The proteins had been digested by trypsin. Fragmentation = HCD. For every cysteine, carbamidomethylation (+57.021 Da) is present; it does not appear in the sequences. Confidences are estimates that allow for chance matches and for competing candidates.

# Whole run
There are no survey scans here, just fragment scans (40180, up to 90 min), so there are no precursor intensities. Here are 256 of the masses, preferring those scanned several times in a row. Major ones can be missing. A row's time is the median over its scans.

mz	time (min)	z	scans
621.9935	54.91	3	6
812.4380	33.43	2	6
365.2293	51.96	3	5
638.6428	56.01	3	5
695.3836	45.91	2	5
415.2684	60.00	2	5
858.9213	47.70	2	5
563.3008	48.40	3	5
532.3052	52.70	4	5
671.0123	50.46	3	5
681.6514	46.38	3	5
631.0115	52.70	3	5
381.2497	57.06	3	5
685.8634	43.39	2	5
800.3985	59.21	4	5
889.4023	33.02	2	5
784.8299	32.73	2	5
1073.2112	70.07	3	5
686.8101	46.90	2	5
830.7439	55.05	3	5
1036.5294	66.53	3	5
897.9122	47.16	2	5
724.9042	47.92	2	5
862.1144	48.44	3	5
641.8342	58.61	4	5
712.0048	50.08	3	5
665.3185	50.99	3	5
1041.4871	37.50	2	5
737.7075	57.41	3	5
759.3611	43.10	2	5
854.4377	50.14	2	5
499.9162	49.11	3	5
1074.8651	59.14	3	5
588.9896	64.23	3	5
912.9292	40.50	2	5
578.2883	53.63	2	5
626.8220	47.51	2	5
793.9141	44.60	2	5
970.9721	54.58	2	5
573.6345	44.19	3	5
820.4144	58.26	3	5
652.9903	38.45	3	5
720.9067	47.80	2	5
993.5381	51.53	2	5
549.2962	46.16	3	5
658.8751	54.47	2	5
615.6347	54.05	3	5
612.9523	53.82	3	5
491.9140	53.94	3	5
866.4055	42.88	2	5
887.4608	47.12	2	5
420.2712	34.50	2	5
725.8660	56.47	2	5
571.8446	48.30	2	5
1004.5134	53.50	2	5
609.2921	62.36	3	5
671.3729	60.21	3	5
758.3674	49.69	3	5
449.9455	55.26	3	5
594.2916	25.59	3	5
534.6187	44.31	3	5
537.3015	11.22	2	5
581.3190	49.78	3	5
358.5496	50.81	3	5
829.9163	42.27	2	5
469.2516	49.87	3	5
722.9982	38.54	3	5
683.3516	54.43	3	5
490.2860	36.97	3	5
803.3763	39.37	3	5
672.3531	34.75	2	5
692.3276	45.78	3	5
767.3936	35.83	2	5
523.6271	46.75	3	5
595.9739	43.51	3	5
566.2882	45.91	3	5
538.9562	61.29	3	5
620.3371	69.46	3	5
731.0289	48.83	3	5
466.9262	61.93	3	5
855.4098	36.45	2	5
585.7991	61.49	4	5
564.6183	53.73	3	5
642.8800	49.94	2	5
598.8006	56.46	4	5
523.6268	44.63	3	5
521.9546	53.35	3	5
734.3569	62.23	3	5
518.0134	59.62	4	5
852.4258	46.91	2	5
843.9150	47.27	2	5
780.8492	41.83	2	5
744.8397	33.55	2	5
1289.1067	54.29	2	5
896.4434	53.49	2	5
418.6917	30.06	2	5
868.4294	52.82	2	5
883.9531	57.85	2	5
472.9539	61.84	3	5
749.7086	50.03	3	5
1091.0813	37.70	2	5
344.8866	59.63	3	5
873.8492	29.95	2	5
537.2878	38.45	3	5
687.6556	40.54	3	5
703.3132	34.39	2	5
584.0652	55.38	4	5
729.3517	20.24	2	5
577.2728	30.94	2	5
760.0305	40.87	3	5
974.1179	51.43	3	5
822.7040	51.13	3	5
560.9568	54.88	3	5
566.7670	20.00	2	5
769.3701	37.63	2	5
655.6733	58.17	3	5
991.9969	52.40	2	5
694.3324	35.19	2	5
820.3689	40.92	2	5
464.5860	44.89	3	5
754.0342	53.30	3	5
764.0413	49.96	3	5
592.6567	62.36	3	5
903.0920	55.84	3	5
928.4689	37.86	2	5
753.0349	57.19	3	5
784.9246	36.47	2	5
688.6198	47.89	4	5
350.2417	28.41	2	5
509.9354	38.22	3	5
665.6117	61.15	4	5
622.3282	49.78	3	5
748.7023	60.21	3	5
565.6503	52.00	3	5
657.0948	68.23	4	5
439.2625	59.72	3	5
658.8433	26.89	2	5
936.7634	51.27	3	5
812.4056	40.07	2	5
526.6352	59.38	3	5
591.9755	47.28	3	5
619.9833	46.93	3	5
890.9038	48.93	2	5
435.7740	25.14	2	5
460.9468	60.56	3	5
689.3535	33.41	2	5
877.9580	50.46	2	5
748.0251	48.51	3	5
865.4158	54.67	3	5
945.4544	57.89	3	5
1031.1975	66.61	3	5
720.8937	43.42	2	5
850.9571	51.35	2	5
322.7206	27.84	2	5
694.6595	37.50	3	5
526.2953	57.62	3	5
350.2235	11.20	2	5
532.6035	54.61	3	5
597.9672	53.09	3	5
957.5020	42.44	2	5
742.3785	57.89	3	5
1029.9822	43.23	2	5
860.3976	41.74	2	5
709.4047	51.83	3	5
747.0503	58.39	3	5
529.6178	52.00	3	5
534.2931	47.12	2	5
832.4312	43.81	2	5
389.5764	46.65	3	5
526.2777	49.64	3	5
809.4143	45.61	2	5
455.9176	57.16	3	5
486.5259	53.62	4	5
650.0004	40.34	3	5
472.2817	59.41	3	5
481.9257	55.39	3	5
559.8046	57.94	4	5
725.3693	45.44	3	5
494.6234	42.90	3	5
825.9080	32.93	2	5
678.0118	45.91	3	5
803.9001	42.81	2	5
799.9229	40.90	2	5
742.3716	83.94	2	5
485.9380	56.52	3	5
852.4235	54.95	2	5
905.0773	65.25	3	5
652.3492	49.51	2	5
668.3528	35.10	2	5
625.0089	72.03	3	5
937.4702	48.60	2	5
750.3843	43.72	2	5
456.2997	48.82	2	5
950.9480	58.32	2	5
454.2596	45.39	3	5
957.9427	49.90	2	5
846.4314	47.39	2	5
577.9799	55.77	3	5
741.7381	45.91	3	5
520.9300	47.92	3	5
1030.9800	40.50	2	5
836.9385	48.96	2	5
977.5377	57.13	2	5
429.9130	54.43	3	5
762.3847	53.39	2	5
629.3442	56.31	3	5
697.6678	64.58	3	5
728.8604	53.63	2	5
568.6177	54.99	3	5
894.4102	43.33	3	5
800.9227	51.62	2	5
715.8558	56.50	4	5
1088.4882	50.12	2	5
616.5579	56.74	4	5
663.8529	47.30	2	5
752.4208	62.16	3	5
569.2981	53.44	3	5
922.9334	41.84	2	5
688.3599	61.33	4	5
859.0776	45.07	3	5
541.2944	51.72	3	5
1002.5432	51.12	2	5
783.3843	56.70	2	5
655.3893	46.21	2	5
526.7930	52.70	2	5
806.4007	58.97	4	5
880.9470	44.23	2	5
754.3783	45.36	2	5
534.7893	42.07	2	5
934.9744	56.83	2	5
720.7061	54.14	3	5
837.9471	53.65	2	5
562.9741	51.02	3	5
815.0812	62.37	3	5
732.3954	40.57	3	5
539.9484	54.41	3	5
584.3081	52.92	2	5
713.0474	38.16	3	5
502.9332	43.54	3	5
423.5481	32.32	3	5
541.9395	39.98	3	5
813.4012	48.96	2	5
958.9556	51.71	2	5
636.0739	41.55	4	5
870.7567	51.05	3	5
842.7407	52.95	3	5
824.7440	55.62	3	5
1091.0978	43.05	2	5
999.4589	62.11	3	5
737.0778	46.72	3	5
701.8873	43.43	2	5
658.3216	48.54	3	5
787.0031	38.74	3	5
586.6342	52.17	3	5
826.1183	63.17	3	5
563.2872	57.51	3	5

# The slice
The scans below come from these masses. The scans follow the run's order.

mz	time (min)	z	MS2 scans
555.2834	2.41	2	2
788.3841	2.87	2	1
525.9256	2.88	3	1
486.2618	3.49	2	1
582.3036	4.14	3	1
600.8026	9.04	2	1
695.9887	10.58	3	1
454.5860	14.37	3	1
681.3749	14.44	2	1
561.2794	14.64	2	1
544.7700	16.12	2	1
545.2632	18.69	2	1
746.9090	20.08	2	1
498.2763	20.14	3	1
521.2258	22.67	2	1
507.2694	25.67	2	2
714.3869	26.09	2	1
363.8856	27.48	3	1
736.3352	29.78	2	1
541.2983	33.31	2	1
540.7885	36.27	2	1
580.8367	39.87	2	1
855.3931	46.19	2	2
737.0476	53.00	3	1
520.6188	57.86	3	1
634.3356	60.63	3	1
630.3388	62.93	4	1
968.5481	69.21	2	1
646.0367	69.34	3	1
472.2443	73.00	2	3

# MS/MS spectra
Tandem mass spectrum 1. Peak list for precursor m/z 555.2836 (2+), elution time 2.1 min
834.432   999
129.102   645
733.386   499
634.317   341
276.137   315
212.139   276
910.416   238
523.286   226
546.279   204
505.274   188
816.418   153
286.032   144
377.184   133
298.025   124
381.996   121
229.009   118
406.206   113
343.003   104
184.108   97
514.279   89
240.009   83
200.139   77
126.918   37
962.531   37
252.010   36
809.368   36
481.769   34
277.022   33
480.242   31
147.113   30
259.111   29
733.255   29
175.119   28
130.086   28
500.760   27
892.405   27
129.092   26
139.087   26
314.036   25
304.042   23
Matched peaks: 175.12 y1 +R, 406.21 y4 +SGS, 505.27 y5 +V, 634.32 y6 +E, 733.39 y7 +V, 834.43 y8 +T, 962.53 y9 +K, 481.77 y9^2, 276.14 b2 +M[Oxidation]K, 377.18 b3 +T, 816.42 y8-H2O, 212.14 b2-CH4SO, 259.11 b2-NH3, 523.29 parent-CH4SO^2, 546.28 parent-H2O^2
Best hit: M[Oxidation]KTVEVSGSR
Confidence in the match: very high, 99%
Other contenders: -

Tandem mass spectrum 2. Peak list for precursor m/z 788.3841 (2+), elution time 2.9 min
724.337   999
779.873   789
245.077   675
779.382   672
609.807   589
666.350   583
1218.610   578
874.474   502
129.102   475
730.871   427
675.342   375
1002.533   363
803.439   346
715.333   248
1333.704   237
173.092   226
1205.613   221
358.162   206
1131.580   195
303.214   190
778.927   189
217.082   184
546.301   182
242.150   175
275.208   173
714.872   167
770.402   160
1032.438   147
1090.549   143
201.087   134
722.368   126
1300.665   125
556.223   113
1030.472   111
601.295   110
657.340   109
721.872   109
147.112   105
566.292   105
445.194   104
Matched peaks: 147.11 y1 +K, 303.21 y2 +R, 546.30 y4 +NE, 675.34 y5 +E, 803.44 y6 +K, 874.47 y7 +A, 1002.53 y8 +Q, 1131.58 y9 +E, 566.29 y9^2, 1218.61 y10 +S, 609.81 y10^2, 666.35 y11^2 +I, 730.87 y12^2 +E, 245.08 b2 +DE, 358.16 b3 +I, 445.19 b4 +S, 1030.47 b9, 715.33 b12^2 +NER, 129.10 y1-H2O, 601.30 y10-NH3^2, 721.87 y12-H2O^2, 556.22 b5-H2O, 217.08 a2, 779.38 parent-H2O^2, 779.87 parent-NH3^2, 722.37 y12-H2O^2 isotope
Best hit: DEISEQAKENERK
Confidence in the match: very high, 99%
Other contenders: -

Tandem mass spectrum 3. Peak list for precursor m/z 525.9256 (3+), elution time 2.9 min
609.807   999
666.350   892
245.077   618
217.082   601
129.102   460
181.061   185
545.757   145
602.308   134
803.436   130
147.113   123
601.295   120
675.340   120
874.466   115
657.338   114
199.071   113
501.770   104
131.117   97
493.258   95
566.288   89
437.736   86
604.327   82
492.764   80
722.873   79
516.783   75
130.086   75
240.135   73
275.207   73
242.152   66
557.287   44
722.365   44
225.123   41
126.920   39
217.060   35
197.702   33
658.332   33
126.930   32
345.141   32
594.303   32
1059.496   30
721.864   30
Same neutral mass as scan 2, in a different charge state and at about the same time. Shared peaks include that scan's b2, y1, y5, y6, y7, y9^2, y10^2 and y11^2.
Matched peaks: 147.11 y1 +K, 675.34 y5, 803.44 y6 +K, 874.47 y7 +A, 437.74 y7^2, 501.77 y8^2 +Q, 566.29 y9^2 +E, 609.81 y10^2 +S, 666.35 y11^2 +I, 245.08 b2 +DE, 129.10 y1-H2O, 130.09 y1-NH3, 657.34 y5-H2O, 492.76 y8-H2O^2, 493.26 y8-NH3^2, 557.29 y9-H2O^2, 601.30 y10-NH3^2, 721.86 y12-H2O^2, 722.37 y12-NH3^2, 217.08 a2, 345.14 int SEQ
Best hit: DEISEQAKENERK
Confidence in the match: very high, 99%
Other contenders: -

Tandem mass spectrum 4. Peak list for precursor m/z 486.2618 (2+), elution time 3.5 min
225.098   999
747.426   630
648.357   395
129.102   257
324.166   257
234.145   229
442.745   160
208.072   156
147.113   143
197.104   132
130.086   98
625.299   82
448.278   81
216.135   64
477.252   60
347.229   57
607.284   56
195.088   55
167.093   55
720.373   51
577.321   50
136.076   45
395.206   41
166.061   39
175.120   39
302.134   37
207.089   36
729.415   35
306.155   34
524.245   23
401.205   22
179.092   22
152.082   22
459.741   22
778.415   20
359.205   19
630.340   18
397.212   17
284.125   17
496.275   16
Matched peaks: 147.11 y1 +K, 234.15 y2 +S, 347.23 y3 +L, 448.28 y4 +T, 577.32 y5 +E, 648.36 y6 +A, 747.43 y7 +V, 442.75 y8^2 +H, 225.10 b2 +SH, 324.17 b3 +V, 395.21 b4 +A, 524.25 b5 +E, 625.30 b6 +T, 129.10 y1-H2O, 130.09 y1-NH3, 216.14 y2-H2O, 630.34 y6-H2O, 729.42 y7-H2O, 207.09 b2-H2O, 306.16 b3-H2O, 607.28 b6-H2O, 720.37 b7-H2O, 197.10 a2, 477.25 parent-H2O^2, 284.13 int AET-H2O, 302.13 int AET, 401.21 int VAET
Best hit: SHVAETLSK
Confidence in the match: very high, 99%
Other contenders: -

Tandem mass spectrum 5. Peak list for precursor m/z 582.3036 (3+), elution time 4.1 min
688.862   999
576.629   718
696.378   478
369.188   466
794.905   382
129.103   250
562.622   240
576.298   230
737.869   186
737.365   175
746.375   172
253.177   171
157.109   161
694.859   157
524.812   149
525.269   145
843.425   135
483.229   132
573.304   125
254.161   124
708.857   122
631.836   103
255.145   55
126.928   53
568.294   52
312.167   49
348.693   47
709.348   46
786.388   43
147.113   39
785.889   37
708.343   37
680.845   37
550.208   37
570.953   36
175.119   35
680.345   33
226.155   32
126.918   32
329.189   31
Matched peaks: 175.12 y1 +R, 329.19 y3 +GP, 696.38 y8, 348.69 y8^2, 631.84 y13^2, 688.86 y14^2 +N, 746.38 y15^2 +D, 794.91 y16^2 +P, 254.16 b2 +RP, 369.19 b3 +D, 483.23 b4 +N, 708.34 b6 +PQ, 525.27 b9^2 +GQR, 708.86 b14^2, 737.37 b15^2 +G, 785.89 b16^2 +P, 157.11 y1-H2O, 255.15 y2-NH3, 312.17 y3-NH3, 680.35 y14-NH3^2, 737.87 y15-NH3^2, 786.39 y16-NH3^2, 576.30 parent-H2O^3, 576.63 parent-NH3^3, 680.85 y14-NH3^2 isotope
Best hit: RPDNPQGQRPGGGVGPR
Confidence in the match: very high, 99%
Other contenders: -

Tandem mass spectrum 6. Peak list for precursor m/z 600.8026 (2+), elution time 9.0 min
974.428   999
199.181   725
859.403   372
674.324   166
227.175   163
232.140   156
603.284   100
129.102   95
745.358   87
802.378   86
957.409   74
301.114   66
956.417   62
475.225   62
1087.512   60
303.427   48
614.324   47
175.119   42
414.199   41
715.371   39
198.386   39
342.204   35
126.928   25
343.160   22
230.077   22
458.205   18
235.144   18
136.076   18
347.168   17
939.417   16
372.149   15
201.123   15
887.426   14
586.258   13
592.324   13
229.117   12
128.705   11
Matched peaks: 175.12 y1 +R, 232.14 y2 +G, 347.17 y3 +D, 475.23 y4 +Q, 603.28 y5 +Q, 674.32 y6 +A, 745.36 y7 +A, 802.38 y8 +G, 859.40 y9 +G, 974.43 y10 +D, 1087.51 y11 +I, 227.18 b2 +II, 342.20 b3 +D, 586.26 y5-NH3, 956.42 y10-H2O, 957.41 y10-NH3, 199.18 a2, 201.12 int ID-CO, 229.12 int ID, 230.08 int DGG, 301.11 int QDG, 343.16 int IDGG, 372.15 int QQD
Best hit: IIDGGAAQQDGR
Confidence in the match: very high, 99%
Other contenders: -

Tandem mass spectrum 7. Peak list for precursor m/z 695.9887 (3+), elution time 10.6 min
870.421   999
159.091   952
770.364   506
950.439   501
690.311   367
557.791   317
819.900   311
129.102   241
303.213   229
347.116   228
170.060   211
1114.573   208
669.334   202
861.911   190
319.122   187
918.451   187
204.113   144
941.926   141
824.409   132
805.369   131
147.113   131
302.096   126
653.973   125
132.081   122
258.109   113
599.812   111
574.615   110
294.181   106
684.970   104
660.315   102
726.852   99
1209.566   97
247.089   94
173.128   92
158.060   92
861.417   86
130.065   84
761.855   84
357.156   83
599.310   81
Matched peaks: -
Best hit: unidentified

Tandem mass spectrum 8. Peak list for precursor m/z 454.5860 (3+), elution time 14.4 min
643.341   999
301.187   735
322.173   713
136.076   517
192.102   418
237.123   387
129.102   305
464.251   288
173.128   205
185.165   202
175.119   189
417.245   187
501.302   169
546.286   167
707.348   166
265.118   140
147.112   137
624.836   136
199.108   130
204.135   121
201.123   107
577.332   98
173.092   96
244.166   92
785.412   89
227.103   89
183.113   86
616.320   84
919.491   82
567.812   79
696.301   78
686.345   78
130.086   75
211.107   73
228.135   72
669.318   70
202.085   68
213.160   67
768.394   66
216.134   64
Matched peaks: 147.11 y1 +K, 204.14 y2 +G, 301.19 y3 +P, 464.25 y4 +Y, 577.33 y5 +I, 919.49 y8 +DQV, 567.81 y10^2 +SK, 624.84 y11^2 +N, 228.14 b2 +LN, 686.35 b6, 785.41 b7 +V, 129.10 y1-H2O, 130.09 y1-NH3, 616.32 y11-NH3^2, 211.11 b2-NH3, 669.32 b6-NH3, 768.39 b7-NH3, 136.08 Y immonium
Best hit: LNSKDQVIYPGK
Confidence in the match: very high, 99%
Other contenders: -

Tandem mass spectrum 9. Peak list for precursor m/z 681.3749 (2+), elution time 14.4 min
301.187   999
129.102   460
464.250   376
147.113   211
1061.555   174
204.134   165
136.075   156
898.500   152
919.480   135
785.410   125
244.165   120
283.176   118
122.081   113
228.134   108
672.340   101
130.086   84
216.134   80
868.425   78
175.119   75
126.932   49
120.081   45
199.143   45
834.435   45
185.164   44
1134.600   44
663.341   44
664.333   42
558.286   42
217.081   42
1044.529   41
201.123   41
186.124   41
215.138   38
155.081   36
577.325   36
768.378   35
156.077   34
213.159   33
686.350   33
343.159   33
The same neutral mass as scan 8, at another charge and at about the same time. Shared peaks include that scan's b6, b7, y1, y2, y3, y4, y5 and y8.
Matched peaks: 147.11 y1 +K, 204.13 y2 +G, 301.19 y3 +P, 464.25 y4 +Y, 577.33 y5 +I, 919.48 y8 +DQV, 1134.60 y10 +SK, 228.13 b2 +LN, 558.29 b5 +SKD, 686.35 b6 +Q, 785.41 b7 +V, 898.50 b8 +I, 1061.56 b9 +Y, 129.10 y1-H2O, 130.09 y1-NH3, 186.12 y2-H2O, 283.18 y3-H2O, 768.38 b7-NH3, 1044.53 b9-NH3, 155.08 int PG, 185.16 int VI-CO, 213.16 int VI, 216.13 int SK, 343.16 int DQV, 136.08 Y immonium
Best hit: LNSKDQVIYPGK
Confidence in the match: very high, 99%
Other contenders: -

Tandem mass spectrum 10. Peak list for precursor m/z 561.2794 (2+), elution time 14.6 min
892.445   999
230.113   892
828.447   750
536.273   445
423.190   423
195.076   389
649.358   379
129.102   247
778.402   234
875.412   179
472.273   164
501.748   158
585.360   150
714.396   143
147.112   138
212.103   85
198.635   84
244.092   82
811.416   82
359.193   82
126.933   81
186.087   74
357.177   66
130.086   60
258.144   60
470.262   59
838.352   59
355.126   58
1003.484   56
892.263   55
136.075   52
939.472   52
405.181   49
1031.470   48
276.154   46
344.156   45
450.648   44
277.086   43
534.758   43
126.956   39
Matched peaks: 147.11 y1 +K, 276.15 y2 +E, 423.19 y3 +M[Oxidation], 536.27 y4 +L, 649.36 y5 +L, 778.40 y6 +E, 892.45 y7 +N, 230.11 b2 +TQ, 344.16 b3 +N, 129.10 y1-H2O, 130.09 y1-NH3, 258.14 y2-H2O, 359.19 y3-CH4SO, 405.18 y3-H2O, 472.27 y4-CH4SO, 585.36 y5-CH4SO, 828.45 y7-CH4SO, 875.41 y7-NH3, 1003.48 y8-NH3, 501.75 y8-H2O^2, 212.10 b2-H2O, 244.09 int NE, 277.09 int M[Oxidation]E, 357.18 int NEL, 470.26 int NELL
Best hit: TQNELLM[Oxidation]EK
Confidence in the match: very high, 99%
Other contenders: -

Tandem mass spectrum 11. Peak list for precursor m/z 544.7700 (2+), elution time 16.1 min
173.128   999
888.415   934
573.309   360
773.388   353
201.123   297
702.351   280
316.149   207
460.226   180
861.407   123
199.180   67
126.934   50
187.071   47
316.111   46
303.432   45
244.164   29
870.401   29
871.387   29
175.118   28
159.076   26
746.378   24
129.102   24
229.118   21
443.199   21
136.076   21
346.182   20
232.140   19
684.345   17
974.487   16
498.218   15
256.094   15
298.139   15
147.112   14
Matched peaks: 175.12 y1 +R, 232.14 y2 +G, 346.18 y3 +N, 460.23 y4 +N, 573.31 y5 +I, 702.35 y6 +E, 773.39 y7 +A, 888.42 y8 +D, 201.12 b2 +SL, 316.15 b3 +D, 443.20 y4-NH3, 684.35 y6-H2O, 870.40 y8-H2O, 871.39 y8-NH3, 298.14 b3-H2O, 498.22 b5-H2O, 173.13 a2, 159.08 int DA-CO, 187.07 int DA, 229.12 int LD, 316.11 int DAE
Best hit: SLDAEINNGR
Confidence in the match: very high, 99%
Other contenders: -

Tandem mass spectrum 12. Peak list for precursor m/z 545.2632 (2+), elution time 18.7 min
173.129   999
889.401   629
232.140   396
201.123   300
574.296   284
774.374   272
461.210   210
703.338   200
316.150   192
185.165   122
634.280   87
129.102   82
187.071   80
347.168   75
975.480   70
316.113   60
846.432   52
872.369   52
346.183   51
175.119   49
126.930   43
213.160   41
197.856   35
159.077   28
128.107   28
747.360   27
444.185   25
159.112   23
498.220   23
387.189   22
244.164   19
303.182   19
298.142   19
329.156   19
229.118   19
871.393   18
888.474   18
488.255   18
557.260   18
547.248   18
Compared with scan 11, this peptide measures about 0.99 Da heavier. Recurring here: scan 11's b2, b3, y1 and y2. Shifted by that mass: scan 11's y3 to 347.17, y4 to 461.21, y5 to 574.30, y6 to 703.34, y7 to 774.37.
Matched peaks: 175.12 y1 +R, 232.14 y2 +G, 347.17 y3 +N[Deamidated], 461.21 y4 +N, 574.30 y5 +I, 703.34 y6 +E, 774.37 y7 +A, 889.40 y8 +D, 201.12 b2 +SL, 316.15 b3 +D, 387.19 b4 +A, 329.16 y3-H2O, 444.19 y4-NH3, 871.39 y8-H2O, 872.37 y8-NH3, 298.14 b3-H2O, 498.22 b5-H2O, 173.13 a2, 159.08 int DA-CO, 187.07 int DA, 229.12 int LD, 316.11 int DAE
Best hit: SLDAEINN[Deamidated]GR
Confidence in the match: high, 95%
Other contenders: -

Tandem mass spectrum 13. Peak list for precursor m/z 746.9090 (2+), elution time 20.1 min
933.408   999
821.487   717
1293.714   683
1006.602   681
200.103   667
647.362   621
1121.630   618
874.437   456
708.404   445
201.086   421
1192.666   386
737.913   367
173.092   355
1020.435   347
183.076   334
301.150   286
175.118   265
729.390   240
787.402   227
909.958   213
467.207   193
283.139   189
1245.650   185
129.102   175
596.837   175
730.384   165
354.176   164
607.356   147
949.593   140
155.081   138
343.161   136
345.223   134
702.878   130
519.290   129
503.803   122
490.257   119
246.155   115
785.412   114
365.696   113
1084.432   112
Matched peaks: 175.12 y1 +R, 246.16 y2 +A, 345.22 y3 +V, 607.36 y5 +YV, 708.40 y6 +T, 821.49 y7 +L, 1006.60 y9 +GK, 503.80 y9^2, 1121.63 y10 +D, 1192.67 y11 +A, 596.84 y11^2, 1293.71 y12 +T, 647.36 y12^2, 200.10 b2 +AQ, 301.15 b3 +T, 785.41 b8, 702.88 y13-NH3^2, 183.08 b2-NH3, 283.14 b3-H2O, 354.18 b4-H2O, 155.08 int TA-H2O, 173.09 int TA
Best hit: AQTADGKLTYVVAR
Confidence in the match: very high, 99%
Other contenders: -
Likely interfering peptide: IGGDESPCADDISR, 2+, precursor 746.32. Ions: 343.16 b4, 490.26 y4, 933.41 y8, 1020.44 y9

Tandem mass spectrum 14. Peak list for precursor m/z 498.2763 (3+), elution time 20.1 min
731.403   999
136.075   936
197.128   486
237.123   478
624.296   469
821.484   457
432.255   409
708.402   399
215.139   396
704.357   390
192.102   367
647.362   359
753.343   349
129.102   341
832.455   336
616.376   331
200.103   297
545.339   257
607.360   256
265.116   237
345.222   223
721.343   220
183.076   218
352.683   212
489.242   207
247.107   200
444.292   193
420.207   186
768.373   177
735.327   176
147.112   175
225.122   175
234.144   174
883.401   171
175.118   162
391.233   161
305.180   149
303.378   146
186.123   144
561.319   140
Same neutral mass as scan 13, in a different charge state and at about the same time. Recurring here: that scan's b2, y1, y3, y5, y6, y7 and y12^2.
Matched peaks: 175.12 y1 +R, 345.22 y3 +VA, 444.29 y4 +V, 607.36 y5 +Y, 708.40 y6 +T, 821.48 y7 +L, 561.32 y10^2 +DGK, 647.36 y12^2 +TA, 200.10 b2 +AQ, 183.08 b2-NH3, 136.08 Y immonium
Best hit: AQTADGKLTYVVAR
Confidence in the match: very high, 99%
Other contenders: -
Likely interfering peptide: EIEGFDASK, 2+, precursor 498.24. Ions: 147.11 y1, 234.14 y2, 305.18 y3, 420.21 y4, 624.30 y6, 753.34 y7

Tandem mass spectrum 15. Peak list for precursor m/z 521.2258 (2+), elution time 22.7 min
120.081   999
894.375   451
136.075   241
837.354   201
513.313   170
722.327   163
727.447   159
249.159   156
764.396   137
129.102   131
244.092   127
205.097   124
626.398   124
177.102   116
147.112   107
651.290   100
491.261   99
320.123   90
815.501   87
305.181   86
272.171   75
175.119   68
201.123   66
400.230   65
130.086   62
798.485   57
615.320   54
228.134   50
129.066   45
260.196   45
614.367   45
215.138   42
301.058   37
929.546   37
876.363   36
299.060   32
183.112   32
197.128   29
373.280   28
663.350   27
Matched peaks: 147.11 y1 +K, 305.18 y3 +GT, 491.26 y4 +W, 651.29 y5 +C, 722.33 y6 +A, 837.35 y7 +D, 894.38 y8 +G, 205.10 b2 +FG, 320.12 b3 +D, 129.10 y1-H2O, 130.09 y1-NH3, 876.36 y8-H2O, 177.10 a2, 244.09 int GDA, 120.08 F immonium
Best hit: FGDACWGTK
Confidence in the match: very high, 99%
Other contenders: -

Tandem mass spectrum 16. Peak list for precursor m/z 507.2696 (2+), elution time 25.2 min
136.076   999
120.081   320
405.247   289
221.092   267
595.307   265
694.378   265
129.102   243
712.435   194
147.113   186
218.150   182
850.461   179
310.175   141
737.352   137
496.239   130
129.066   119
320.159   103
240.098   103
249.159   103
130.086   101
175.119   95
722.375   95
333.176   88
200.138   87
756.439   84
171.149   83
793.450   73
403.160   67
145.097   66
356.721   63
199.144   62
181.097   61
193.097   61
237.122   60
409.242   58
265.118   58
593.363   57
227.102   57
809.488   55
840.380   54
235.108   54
Matched peaks: 147.11 y1 +K, 218.15 y2 +A, 333.18 y3 +D, 496.24 y4 +Y, 595.31 y5 +V, 694.38 y6 +V, 793.45 y7 +V, 850.46 y8 +G, 221.09 b2 +YG, 320.16 b3 +V, 129.10 y1-H2O, 130.09 y1-NH3, 200.14 y2-H2O, 193.10 a2, 171.15 int VV-CO, 199.14 int VV, 136.08 Y immonium
Best hit: YGVVVYDAK
Confidence in the match: very high, 99%
Other contenders: -

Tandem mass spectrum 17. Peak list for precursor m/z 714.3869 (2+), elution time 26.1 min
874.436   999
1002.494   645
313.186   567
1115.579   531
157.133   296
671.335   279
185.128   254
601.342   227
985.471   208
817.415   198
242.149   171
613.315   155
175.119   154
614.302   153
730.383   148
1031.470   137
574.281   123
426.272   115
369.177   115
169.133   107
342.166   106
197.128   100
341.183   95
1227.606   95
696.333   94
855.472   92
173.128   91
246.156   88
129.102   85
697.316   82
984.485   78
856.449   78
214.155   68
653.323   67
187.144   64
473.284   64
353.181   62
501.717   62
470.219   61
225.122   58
Matched peaks: 175.12 y1 +R, 246.16 y2 +A, 473.28 y4 +NI, 601.34 y6 +GA, 730.38 y7 +E, 817.42 y8 +S, 874.44 y9 +G, 1002.49 y10 +Q, 1115.58 y11 +L, 185.13 b2 +AL, 313.19 b3 +Q, 426.27 b4 +L, 984.49 y10-H2O, 985.47 y10-NH3, 613.32 y12-H2O^2, 157.13 a2, 214.16 int LQ-CO, 242.15 int LQ
Best hit: ALQLQGSEGANIAR
Confidence in the match: very high, 99%
Other contenders: -

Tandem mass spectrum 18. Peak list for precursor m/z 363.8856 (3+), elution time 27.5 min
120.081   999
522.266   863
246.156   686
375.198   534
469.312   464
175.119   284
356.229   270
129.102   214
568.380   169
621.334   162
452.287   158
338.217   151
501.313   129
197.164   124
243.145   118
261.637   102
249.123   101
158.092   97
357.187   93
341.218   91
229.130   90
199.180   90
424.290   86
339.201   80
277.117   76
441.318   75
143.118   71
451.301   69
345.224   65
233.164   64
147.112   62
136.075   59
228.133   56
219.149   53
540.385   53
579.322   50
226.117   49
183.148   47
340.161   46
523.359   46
Matched peaks: 175.12 y1 +R, 246.16 y2 +A, 375.20 y3 +E, 522.27 y4 +F, 261.64 y4^2, 621.33 y5 +V, 243.15 b2 +KN, 356.23 b3 +L, 469.31 b4 +L, 568.38 b5 +V, 158.09 y1-NH3, 229.13 y2-NH3, 357.19 y3-H2O, 226.12 b2-NH3, 338.22 b3-H2O, 339.20 b3-NH3, 451.30 b4-H2O, 452.29 b4-NH3, 441.32 a4, 540.39 a5, 228.13 int NL, 249.12 int FE-CO, 277.12 int FE, 341.22 int NLL, 120.08 F immonium
Best hit: KNLLVFEAR
Confidence in the match: very high, 99%
Other contenders: -

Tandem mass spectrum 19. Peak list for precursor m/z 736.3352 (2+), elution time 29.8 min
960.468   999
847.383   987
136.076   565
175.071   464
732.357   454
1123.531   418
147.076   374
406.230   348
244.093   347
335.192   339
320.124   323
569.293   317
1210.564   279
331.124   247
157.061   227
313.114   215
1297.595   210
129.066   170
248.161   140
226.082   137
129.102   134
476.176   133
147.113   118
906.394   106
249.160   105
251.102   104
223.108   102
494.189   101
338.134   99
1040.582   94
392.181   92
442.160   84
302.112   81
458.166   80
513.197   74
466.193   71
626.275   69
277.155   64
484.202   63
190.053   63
Matched peaks: 147.11 y1 +K, 248.16 y2 +T, 335.19 y3 +S, 406.23 y4 +A, 569.29 y5 +Y, 732.36 y6 +Y, 847.38 y7 +D, 960.47 y8 +L, 1123.53 y9 +Y, 1210.56 y10 +S, 1297.60 y11 +S, 175.07 b2 +SS, 129.10 y1-H2O, 157.06 b2-H2O, 244.09 b3-H2O, 331.12 b4-H2O, 494.19 b5-H2O, 147.08 a2, 223.11 int SY-CO, 249.16 int YL-CO, 251.10 int SY, 277.16 int YL, 320.12 int SSY-H2O, 338.13 int SSY, 392.18 int YLD, 442.16 int DYY, 513.20 int DYYA, 136.08 Y immonium
Best hit: SSSSYLDYYASTK
Confidence in the match: very high, 99%
Other contenders: -

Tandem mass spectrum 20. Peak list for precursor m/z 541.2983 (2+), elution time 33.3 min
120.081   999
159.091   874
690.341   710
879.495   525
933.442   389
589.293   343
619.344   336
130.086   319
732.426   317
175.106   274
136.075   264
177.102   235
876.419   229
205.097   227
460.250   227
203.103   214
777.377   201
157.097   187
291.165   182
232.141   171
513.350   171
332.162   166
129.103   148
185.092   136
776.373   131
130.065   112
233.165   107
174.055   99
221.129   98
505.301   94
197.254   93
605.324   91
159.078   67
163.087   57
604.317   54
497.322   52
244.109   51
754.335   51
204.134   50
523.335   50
Matched peaks: 204.13 y2 +GK, 291.17 y3 +S, 505.30 y5 +TL, 619.34 y6 +N, 732.43 y7 +L, 879.50 y8 +F, 203.10 b2 +TT, 129.10 y1-H2O, 130.09 y1-NH3, 185.09 b2-H2O, 332.16 b3-H2O, 175.11 a2, 120.08 F immonium
Best hit: TTFLNTLSGK
Confidence in the match: very high, 99%
Other contenders: -

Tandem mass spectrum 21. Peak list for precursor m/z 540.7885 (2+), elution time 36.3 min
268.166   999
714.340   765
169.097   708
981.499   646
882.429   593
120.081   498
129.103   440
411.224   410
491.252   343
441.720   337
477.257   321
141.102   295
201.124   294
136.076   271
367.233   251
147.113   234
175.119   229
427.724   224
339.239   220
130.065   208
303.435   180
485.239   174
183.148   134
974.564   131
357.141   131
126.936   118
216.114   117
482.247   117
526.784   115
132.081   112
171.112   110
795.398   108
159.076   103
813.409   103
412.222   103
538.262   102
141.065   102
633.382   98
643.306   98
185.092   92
Matched peaks: 175.12 y1 +R, 538.26 y4 +ESF, 795.40 y6 +EK, 882.43 y7 +S, 441.72 y7^2, 981.50 y8 +V, 491.25 y8^2, 482.25 y8-H2O^2, 268.17 b3-H2O, 120.08 F immonium
Best hit: VVSEKESFR
Confidence in the match: moderate, 75%
Other contenders: -

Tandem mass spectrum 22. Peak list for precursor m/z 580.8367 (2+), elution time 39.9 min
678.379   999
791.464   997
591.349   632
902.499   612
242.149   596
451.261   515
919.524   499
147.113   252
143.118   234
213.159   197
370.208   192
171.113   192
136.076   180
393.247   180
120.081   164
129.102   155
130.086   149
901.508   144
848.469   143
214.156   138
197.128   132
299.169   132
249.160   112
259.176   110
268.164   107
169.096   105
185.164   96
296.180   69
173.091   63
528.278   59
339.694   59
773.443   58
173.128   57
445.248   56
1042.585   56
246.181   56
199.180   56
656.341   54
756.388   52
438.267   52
Matched peaks: 147.11 y1 +K, 246.18 y2 +V, 393.25 y3 +F, 591.35 y5 +PT, 296.18 y5^2, 678.38 y6 +S, 339.69 y6^2, 791.46 y7 +L, 919.52 y8 +Q, 242.15 b3 +AGI, 370.21 b4 +Q, 129.10 y1-H2O, 130.09 y1-NH3, 901.51 y8-H2O, 902.50 y8-NH3, 451.26 y8-H2O^2, 214.16 a3, 143.12 int GI-CO, 171.11 int GI, 299.17 int GIQ, 120.08 F immonium
Best hit: AGIQLSPTFVK
Confidence in the match: very high, 99%
Other contenders: -

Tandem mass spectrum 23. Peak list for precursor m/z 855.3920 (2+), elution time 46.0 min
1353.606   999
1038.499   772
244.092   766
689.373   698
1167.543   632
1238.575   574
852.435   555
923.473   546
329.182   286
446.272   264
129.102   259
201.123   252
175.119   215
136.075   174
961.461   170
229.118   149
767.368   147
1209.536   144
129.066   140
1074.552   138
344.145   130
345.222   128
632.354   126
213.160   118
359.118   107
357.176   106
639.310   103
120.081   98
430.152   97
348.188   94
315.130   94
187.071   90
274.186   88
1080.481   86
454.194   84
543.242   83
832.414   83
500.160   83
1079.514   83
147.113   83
Matched peaks: 175.12 y1 +R, 274.19 y2 +V, 345.22 y3 +A, 446.27 y4 +T, 632.35 y5 +W, 689.37 y6 +G, 852.44 y7 +Y, 923.47 y8 +A, 1038.50 y9 +D, 1167.54 y10 +E, 1238.58 y11 +A, 1353.61 y12 +D, 129.07 b2 +GA, 244.09 b3 +D, 357.18 b4 +I, 543.24 b6 +DA, 454.19 b5-H2O, 329.18 a4, 187.07 int AD, 201.12 int DI-CO, 229.12 int DI, 344.15 int DID, 136.08 Y immonium
Best hit: GADIDAEDAYGWTAVR
Confidence in the match: very high, 99%
Other contenders: -

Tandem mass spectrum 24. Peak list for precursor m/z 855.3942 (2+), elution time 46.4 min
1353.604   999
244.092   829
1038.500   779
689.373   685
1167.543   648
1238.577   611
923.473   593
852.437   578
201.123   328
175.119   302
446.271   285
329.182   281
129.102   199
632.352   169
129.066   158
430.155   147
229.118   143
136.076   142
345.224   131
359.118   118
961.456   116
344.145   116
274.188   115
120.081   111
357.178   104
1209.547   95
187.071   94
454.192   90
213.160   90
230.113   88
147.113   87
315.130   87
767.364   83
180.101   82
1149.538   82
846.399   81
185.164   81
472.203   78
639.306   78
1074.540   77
The same precursor as scan 23 and at about the same time. The peaks in common include that scan's y5, y6, y7, y8, y9, y10, y11 and y12.
Matched peaks: 175.12 y1 +R, 274.19 y2 +V, 345.22 y3 +A, 446.27 y4 +T, 632.35 y5 +W, 689.37 y6 +G, 852.44 y7 +Y, 923.47 y8 +A, 1038.50 y9 +D, 1167.54 y10 +E, 1238.58 y11 +A, 1353.60 y12 +D, 129.07 b2 +GA, 244.09 b3 +D, 357.18 b4 +I, 472.20 b5 +D, 1149.54 y10-H2O, 454.19 b5-H2O, 329.18 a4, 187.07 int AD, 201.12 int DI-CO, 229.12 int DI, 344.15 int DID, 136.08 Y immonium
Best hit: GADIDAEDAYGWTAVR
Confidence in the match: very high, 99%
Other contenders: -

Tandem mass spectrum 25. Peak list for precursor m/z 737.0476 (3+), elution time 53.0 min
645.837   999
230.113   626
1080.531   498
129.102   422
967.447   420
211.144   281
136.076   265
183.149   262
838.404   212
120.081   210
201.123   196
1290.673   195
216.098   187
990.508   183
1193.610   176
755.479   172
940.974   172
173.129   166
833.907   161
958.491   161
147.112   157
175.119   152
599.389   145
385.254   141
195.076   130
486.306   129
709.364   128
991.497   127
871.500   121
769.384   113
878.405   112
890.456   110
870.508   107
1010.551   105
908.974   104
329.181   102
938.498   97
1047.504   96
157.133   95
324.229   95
Matched peaks: 175.12 y1 +R, 385.25 y3 +PL, 486.31 y4 +T, 599.39 y5 +I, 755.48 y7 +GV, 870.51 y8 +D, 769.38 y14^2, 833.91 y15^2 +E, 890.46 y16^2 +I, 940.97 y17^2 +T, 990.51 y18^2 +V, 230.11 b2 +TQ, 329.18 b3 +V, 908.97 y17-CH4SO^2, 136.08 Y immonium
Best hit: TQVTIEYDGKM[Oxidation]GDGVITPLR
Confidence in the match: very high, 99%
Other contenders: -

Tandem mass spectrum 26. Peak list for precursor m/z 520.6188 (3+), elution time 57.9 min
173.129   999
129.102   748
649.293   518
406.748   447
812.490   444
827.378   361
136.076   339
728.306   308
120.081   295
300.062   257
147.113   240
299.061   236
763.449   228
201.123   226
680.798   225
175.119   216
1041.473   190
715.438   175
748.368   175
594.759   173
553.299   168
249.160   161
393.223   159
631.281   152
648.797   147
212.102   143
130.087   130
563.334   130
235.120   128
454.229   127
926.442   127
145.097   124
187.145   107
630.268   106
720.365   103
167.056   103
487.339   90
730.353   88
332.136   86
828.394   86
Matched peaks: -
Best hit: no reliable match

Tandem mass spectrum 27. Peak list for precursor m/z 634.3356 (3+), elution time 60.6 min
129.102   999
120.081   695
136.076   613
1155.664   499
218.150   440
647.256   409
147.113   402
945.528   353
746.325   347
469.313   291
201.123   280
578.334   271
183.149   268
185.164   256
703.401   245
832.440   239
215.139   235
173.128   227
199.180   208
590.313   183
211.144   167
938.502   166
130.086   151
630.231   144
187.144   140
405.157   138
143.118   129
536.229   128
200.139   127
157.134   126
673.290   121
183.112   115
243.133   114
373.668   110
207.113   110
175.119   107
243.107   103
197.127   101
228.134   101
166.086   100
Matched peaks: 147.11 y1 +K, 218.15 y2 +A, 590.31 y5 +KED, 703.40 y6 +I, 832.44 y7 +E, 945.53 y8 +L, 1155.66 y10 +PI, 578.33 y10^2, 405.16 b3 +CPF, 647.26 b5 +NQ, 746.33 b6 +V, 129.10 y1-H2O, 130.09 y1-NH3, 200.14 y2-H2O, 201.12 y2-NH3, 630.23 b5-NH3, 183.15 int PI-CO, 197.13 int VP, 211.14 int PI, 215.14 int LE-CO, 228.13 int QV, 243.11 int NQ, 243.13 int LE, 120.08 F immonium
Best hit: CPFNQVPILEIKEDAK
Confidence in the match: very high, 99%
Other contenders: -

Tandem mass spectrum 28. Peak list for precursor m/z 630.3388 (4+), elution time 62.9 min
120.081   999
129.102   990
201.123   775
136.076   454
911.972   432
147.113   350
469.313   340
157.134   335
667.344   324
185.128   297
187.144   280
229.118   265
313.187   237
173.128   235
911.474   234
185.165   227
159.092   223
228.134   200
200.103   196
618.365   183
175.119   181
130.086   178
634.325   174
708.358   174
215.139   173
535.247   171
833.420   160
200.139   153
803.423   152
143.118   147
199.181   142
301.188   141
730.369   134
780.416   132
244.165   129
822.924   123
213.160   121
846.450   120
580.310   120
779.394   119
Matched peaks: -
Best hit: not identified

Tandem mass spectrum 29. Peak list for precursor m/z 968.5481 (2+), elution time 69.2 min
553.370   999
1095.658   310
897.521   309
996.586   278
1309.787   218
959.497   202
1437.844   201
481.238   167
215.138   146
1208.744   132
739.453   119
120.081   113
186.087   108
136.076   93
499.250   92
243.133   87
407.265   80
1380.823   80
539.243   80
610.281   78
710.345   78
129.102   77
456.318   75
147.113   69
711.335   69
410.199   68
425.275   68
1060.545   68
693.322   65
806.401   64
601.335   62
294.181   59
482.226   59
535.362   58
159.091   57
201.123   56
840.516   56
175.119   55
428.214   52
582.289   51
Matched peaks: 147.11 y1 +K, 456.32 y4 +PVL, 553.37 y5 +P, 739.45 y6 +W, 897.52 y8 +GT, 996.59 y9 +V, 1095.66 y10 +V, 1208.74 y11 +I, 1309.79 y12 +T, 1380.82 y13 +A, 1437.84 y14 +G, 243.13 b2 +EL, 428.21 b4 +AN, 499.25 b5 +A, 129.10 y1-H2O, 410.20 b4-H2O, 481.24 b5-H2O, 482.23 b5-NH3, 539.24 b6-NH3, 610.28 b7-NH3, 710.35 b8-H2O, 711.34 b8-NH3, 215.14 a2, 186.09 int AN, 294.18 int PPV, 407.27 int PPVL, 159.09 W immonium
Best hit: ELANAGATIVVGTWPPVLK
Confidence in the match: very high, 99%
Other contenders: -

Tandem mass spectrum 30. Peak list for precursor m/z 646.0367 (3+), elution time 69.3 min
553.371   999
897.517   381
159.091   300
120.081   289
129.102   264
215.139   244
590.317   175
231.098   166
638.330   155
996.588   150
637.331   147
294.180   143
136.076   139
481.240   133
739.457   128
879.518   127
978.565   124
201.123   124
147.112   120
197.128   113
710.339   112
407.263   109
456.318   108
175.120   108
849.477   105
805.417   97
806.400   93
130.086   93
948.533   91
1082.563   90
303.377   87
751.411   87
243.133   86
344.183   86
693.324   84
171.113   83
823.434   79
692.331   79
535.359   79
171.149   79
Same neutral mass as scan 29, in a different charge state and at about the same time. Recurring here: that scan's b2, y1, y4, y5, y6, y8 and y9.
Matched peaks: 147.11 y1 +K, 456.32 y4 +PVL, 553.37 y5 +P, 739.46 y6 +W, 897.52 y8 +GT, 996.59 y9 +V, 243.13 b2 +EL, 129.10 y1-H2O, 130.09 y1-NH3, 879.52 y8-H2O, 978.57 y9-H2O, 481.24 b5-H2O, 710.34 b8-H2O, 823.43 b9-H2O, 215.14 a2, 197.13 int PV, 294.18 int PPV, 407.26 int PPVL, 159.09 W immonium
Best hit: ELANAGATIVVGTWPPVLK
Confidence in the match: high, 90%
Other contenders: -

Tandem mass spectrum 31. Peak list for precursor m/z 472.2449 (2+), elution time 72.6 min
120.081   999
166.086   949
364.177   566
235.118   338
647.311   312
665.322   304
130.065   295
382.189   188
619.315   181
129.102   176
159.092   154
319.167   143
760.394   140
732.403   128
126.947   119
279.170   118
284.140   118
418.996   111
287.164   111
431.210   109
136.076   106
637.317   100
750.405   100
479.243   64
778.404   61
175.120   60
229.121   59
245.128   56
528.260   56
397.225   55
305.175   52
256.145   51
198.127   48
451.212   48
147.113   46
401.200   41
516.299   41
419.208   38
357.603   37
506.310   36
Matched peaks: 166.09 y1 +F, 279.17 y2 +L, 235.12 b2 +HP, 382.19 b3 +F, 479.24 b4 +P, 665.32 b5 +W, 778.40 b6 +L, 364.18 b3-H2O, 647.31 b5-H2O, 760.39 b6-H2O, 750.41 a6, 245.13 int PF, 256.15 int PW-CO, 284.14 int PW, 397.23 int PWL, 431.21 int FPW, 528.26 int PFPW, 120.08 F immonium, 159.09 W immonium
Best hit: HPFPWLF
Confidence in the match: very high, 99%
Other contenders: -

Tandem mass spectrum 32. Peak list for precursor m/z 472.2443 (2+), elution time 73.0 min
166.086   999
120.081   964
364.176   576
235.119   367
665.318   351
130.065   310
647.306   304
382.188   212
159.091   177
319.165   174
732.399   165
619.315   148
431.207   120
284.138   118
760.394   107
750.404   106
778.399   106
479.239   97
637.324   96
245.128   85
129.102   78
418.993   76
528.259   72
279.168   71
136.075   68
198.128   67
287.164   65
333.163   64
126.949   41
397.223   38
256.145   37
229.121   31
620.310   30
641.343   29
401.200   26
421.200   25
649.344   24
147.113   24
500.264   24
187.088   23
The same precursor as scan 31 and at about the same time. The peaks in common include scan 31's b2, b3, b4, b5, b6, y1 and y2.
Matched peaks: 166.09 y1 +F, 279.17 y2 +L, 235.12 b2 +HP, 382.19 b3 +F, 479.24 b4 +P, 665.32 b5 +W, 333.16 b5^2, 778.40 b6 +L, 364.18 b3-H2O, 647.31 b5-H2O, 760.39 b6-H2O, 637.32 a5, 750.40 a6, 245.13 int PF, 256.15 int PW-CO, 284.14 int PW, 397.22 int PWL, 431.21 int FPW, 528.26 int PFPW, 641.34 int PFPWL, 120.08 F immonium, 159.09 W immonium
Best hit: HPFPWLF
Confidence in the match: very high, 98%
Other contenders: -

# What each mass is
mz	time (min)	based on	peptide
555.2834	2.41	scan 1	M[Oxidation]KTVEVSGSR
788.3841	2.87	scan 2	DEISEQAKENERK
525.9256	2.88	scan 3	DEISEQAKENERK
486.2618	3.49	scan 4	SHVAETLSK
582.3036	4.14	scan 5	RPDNPQGQRPGGGVGPR
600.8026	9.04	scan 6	IIDGGAAQQDGR
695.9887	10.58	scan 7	no label
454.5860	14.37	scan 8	LNSKDQVIYPGK
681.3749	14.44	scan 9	LNSKDQVIYPGK
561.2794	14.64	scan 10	TQNELLM[Oxidation]EK
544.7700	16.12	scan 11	SLDAEINNGR
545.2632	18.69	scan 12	SLDAEINN[Deamidated]GR
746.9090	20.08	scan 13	AQTADGKLTYVVAR
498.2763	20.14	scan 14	AQTADGKLTYVVAR
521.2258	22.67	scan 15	FGDACWGTK
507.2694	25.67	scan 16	YGVVVYDAK
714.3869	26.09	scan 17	ALQLQGSEGANIAR
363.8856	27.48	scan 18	KNLLVFEAR
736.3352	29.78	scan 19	SSSSYLDYYASTK
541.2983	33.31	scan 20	TTFLNTLSGK
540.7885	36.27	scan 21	VVSEKESFR (uncertain)
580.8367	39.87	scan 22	AGIQLSPTFVK
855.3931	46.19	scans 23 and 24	GADIDAEDAYGWTAVR
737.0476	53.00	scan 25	TQVTIEYDGKM[Oxidation]GDGVITPLR
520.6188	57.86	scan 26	no label
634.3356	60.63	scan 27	CPFNQVPILEIKEDAK
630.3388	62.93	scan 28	no label
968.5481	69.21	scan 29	ELANAGATIVVGTWPPVLK
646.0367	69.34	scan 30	ELANAGATIVVGTWPPVLK
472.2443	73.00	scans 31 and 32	HPFPWLF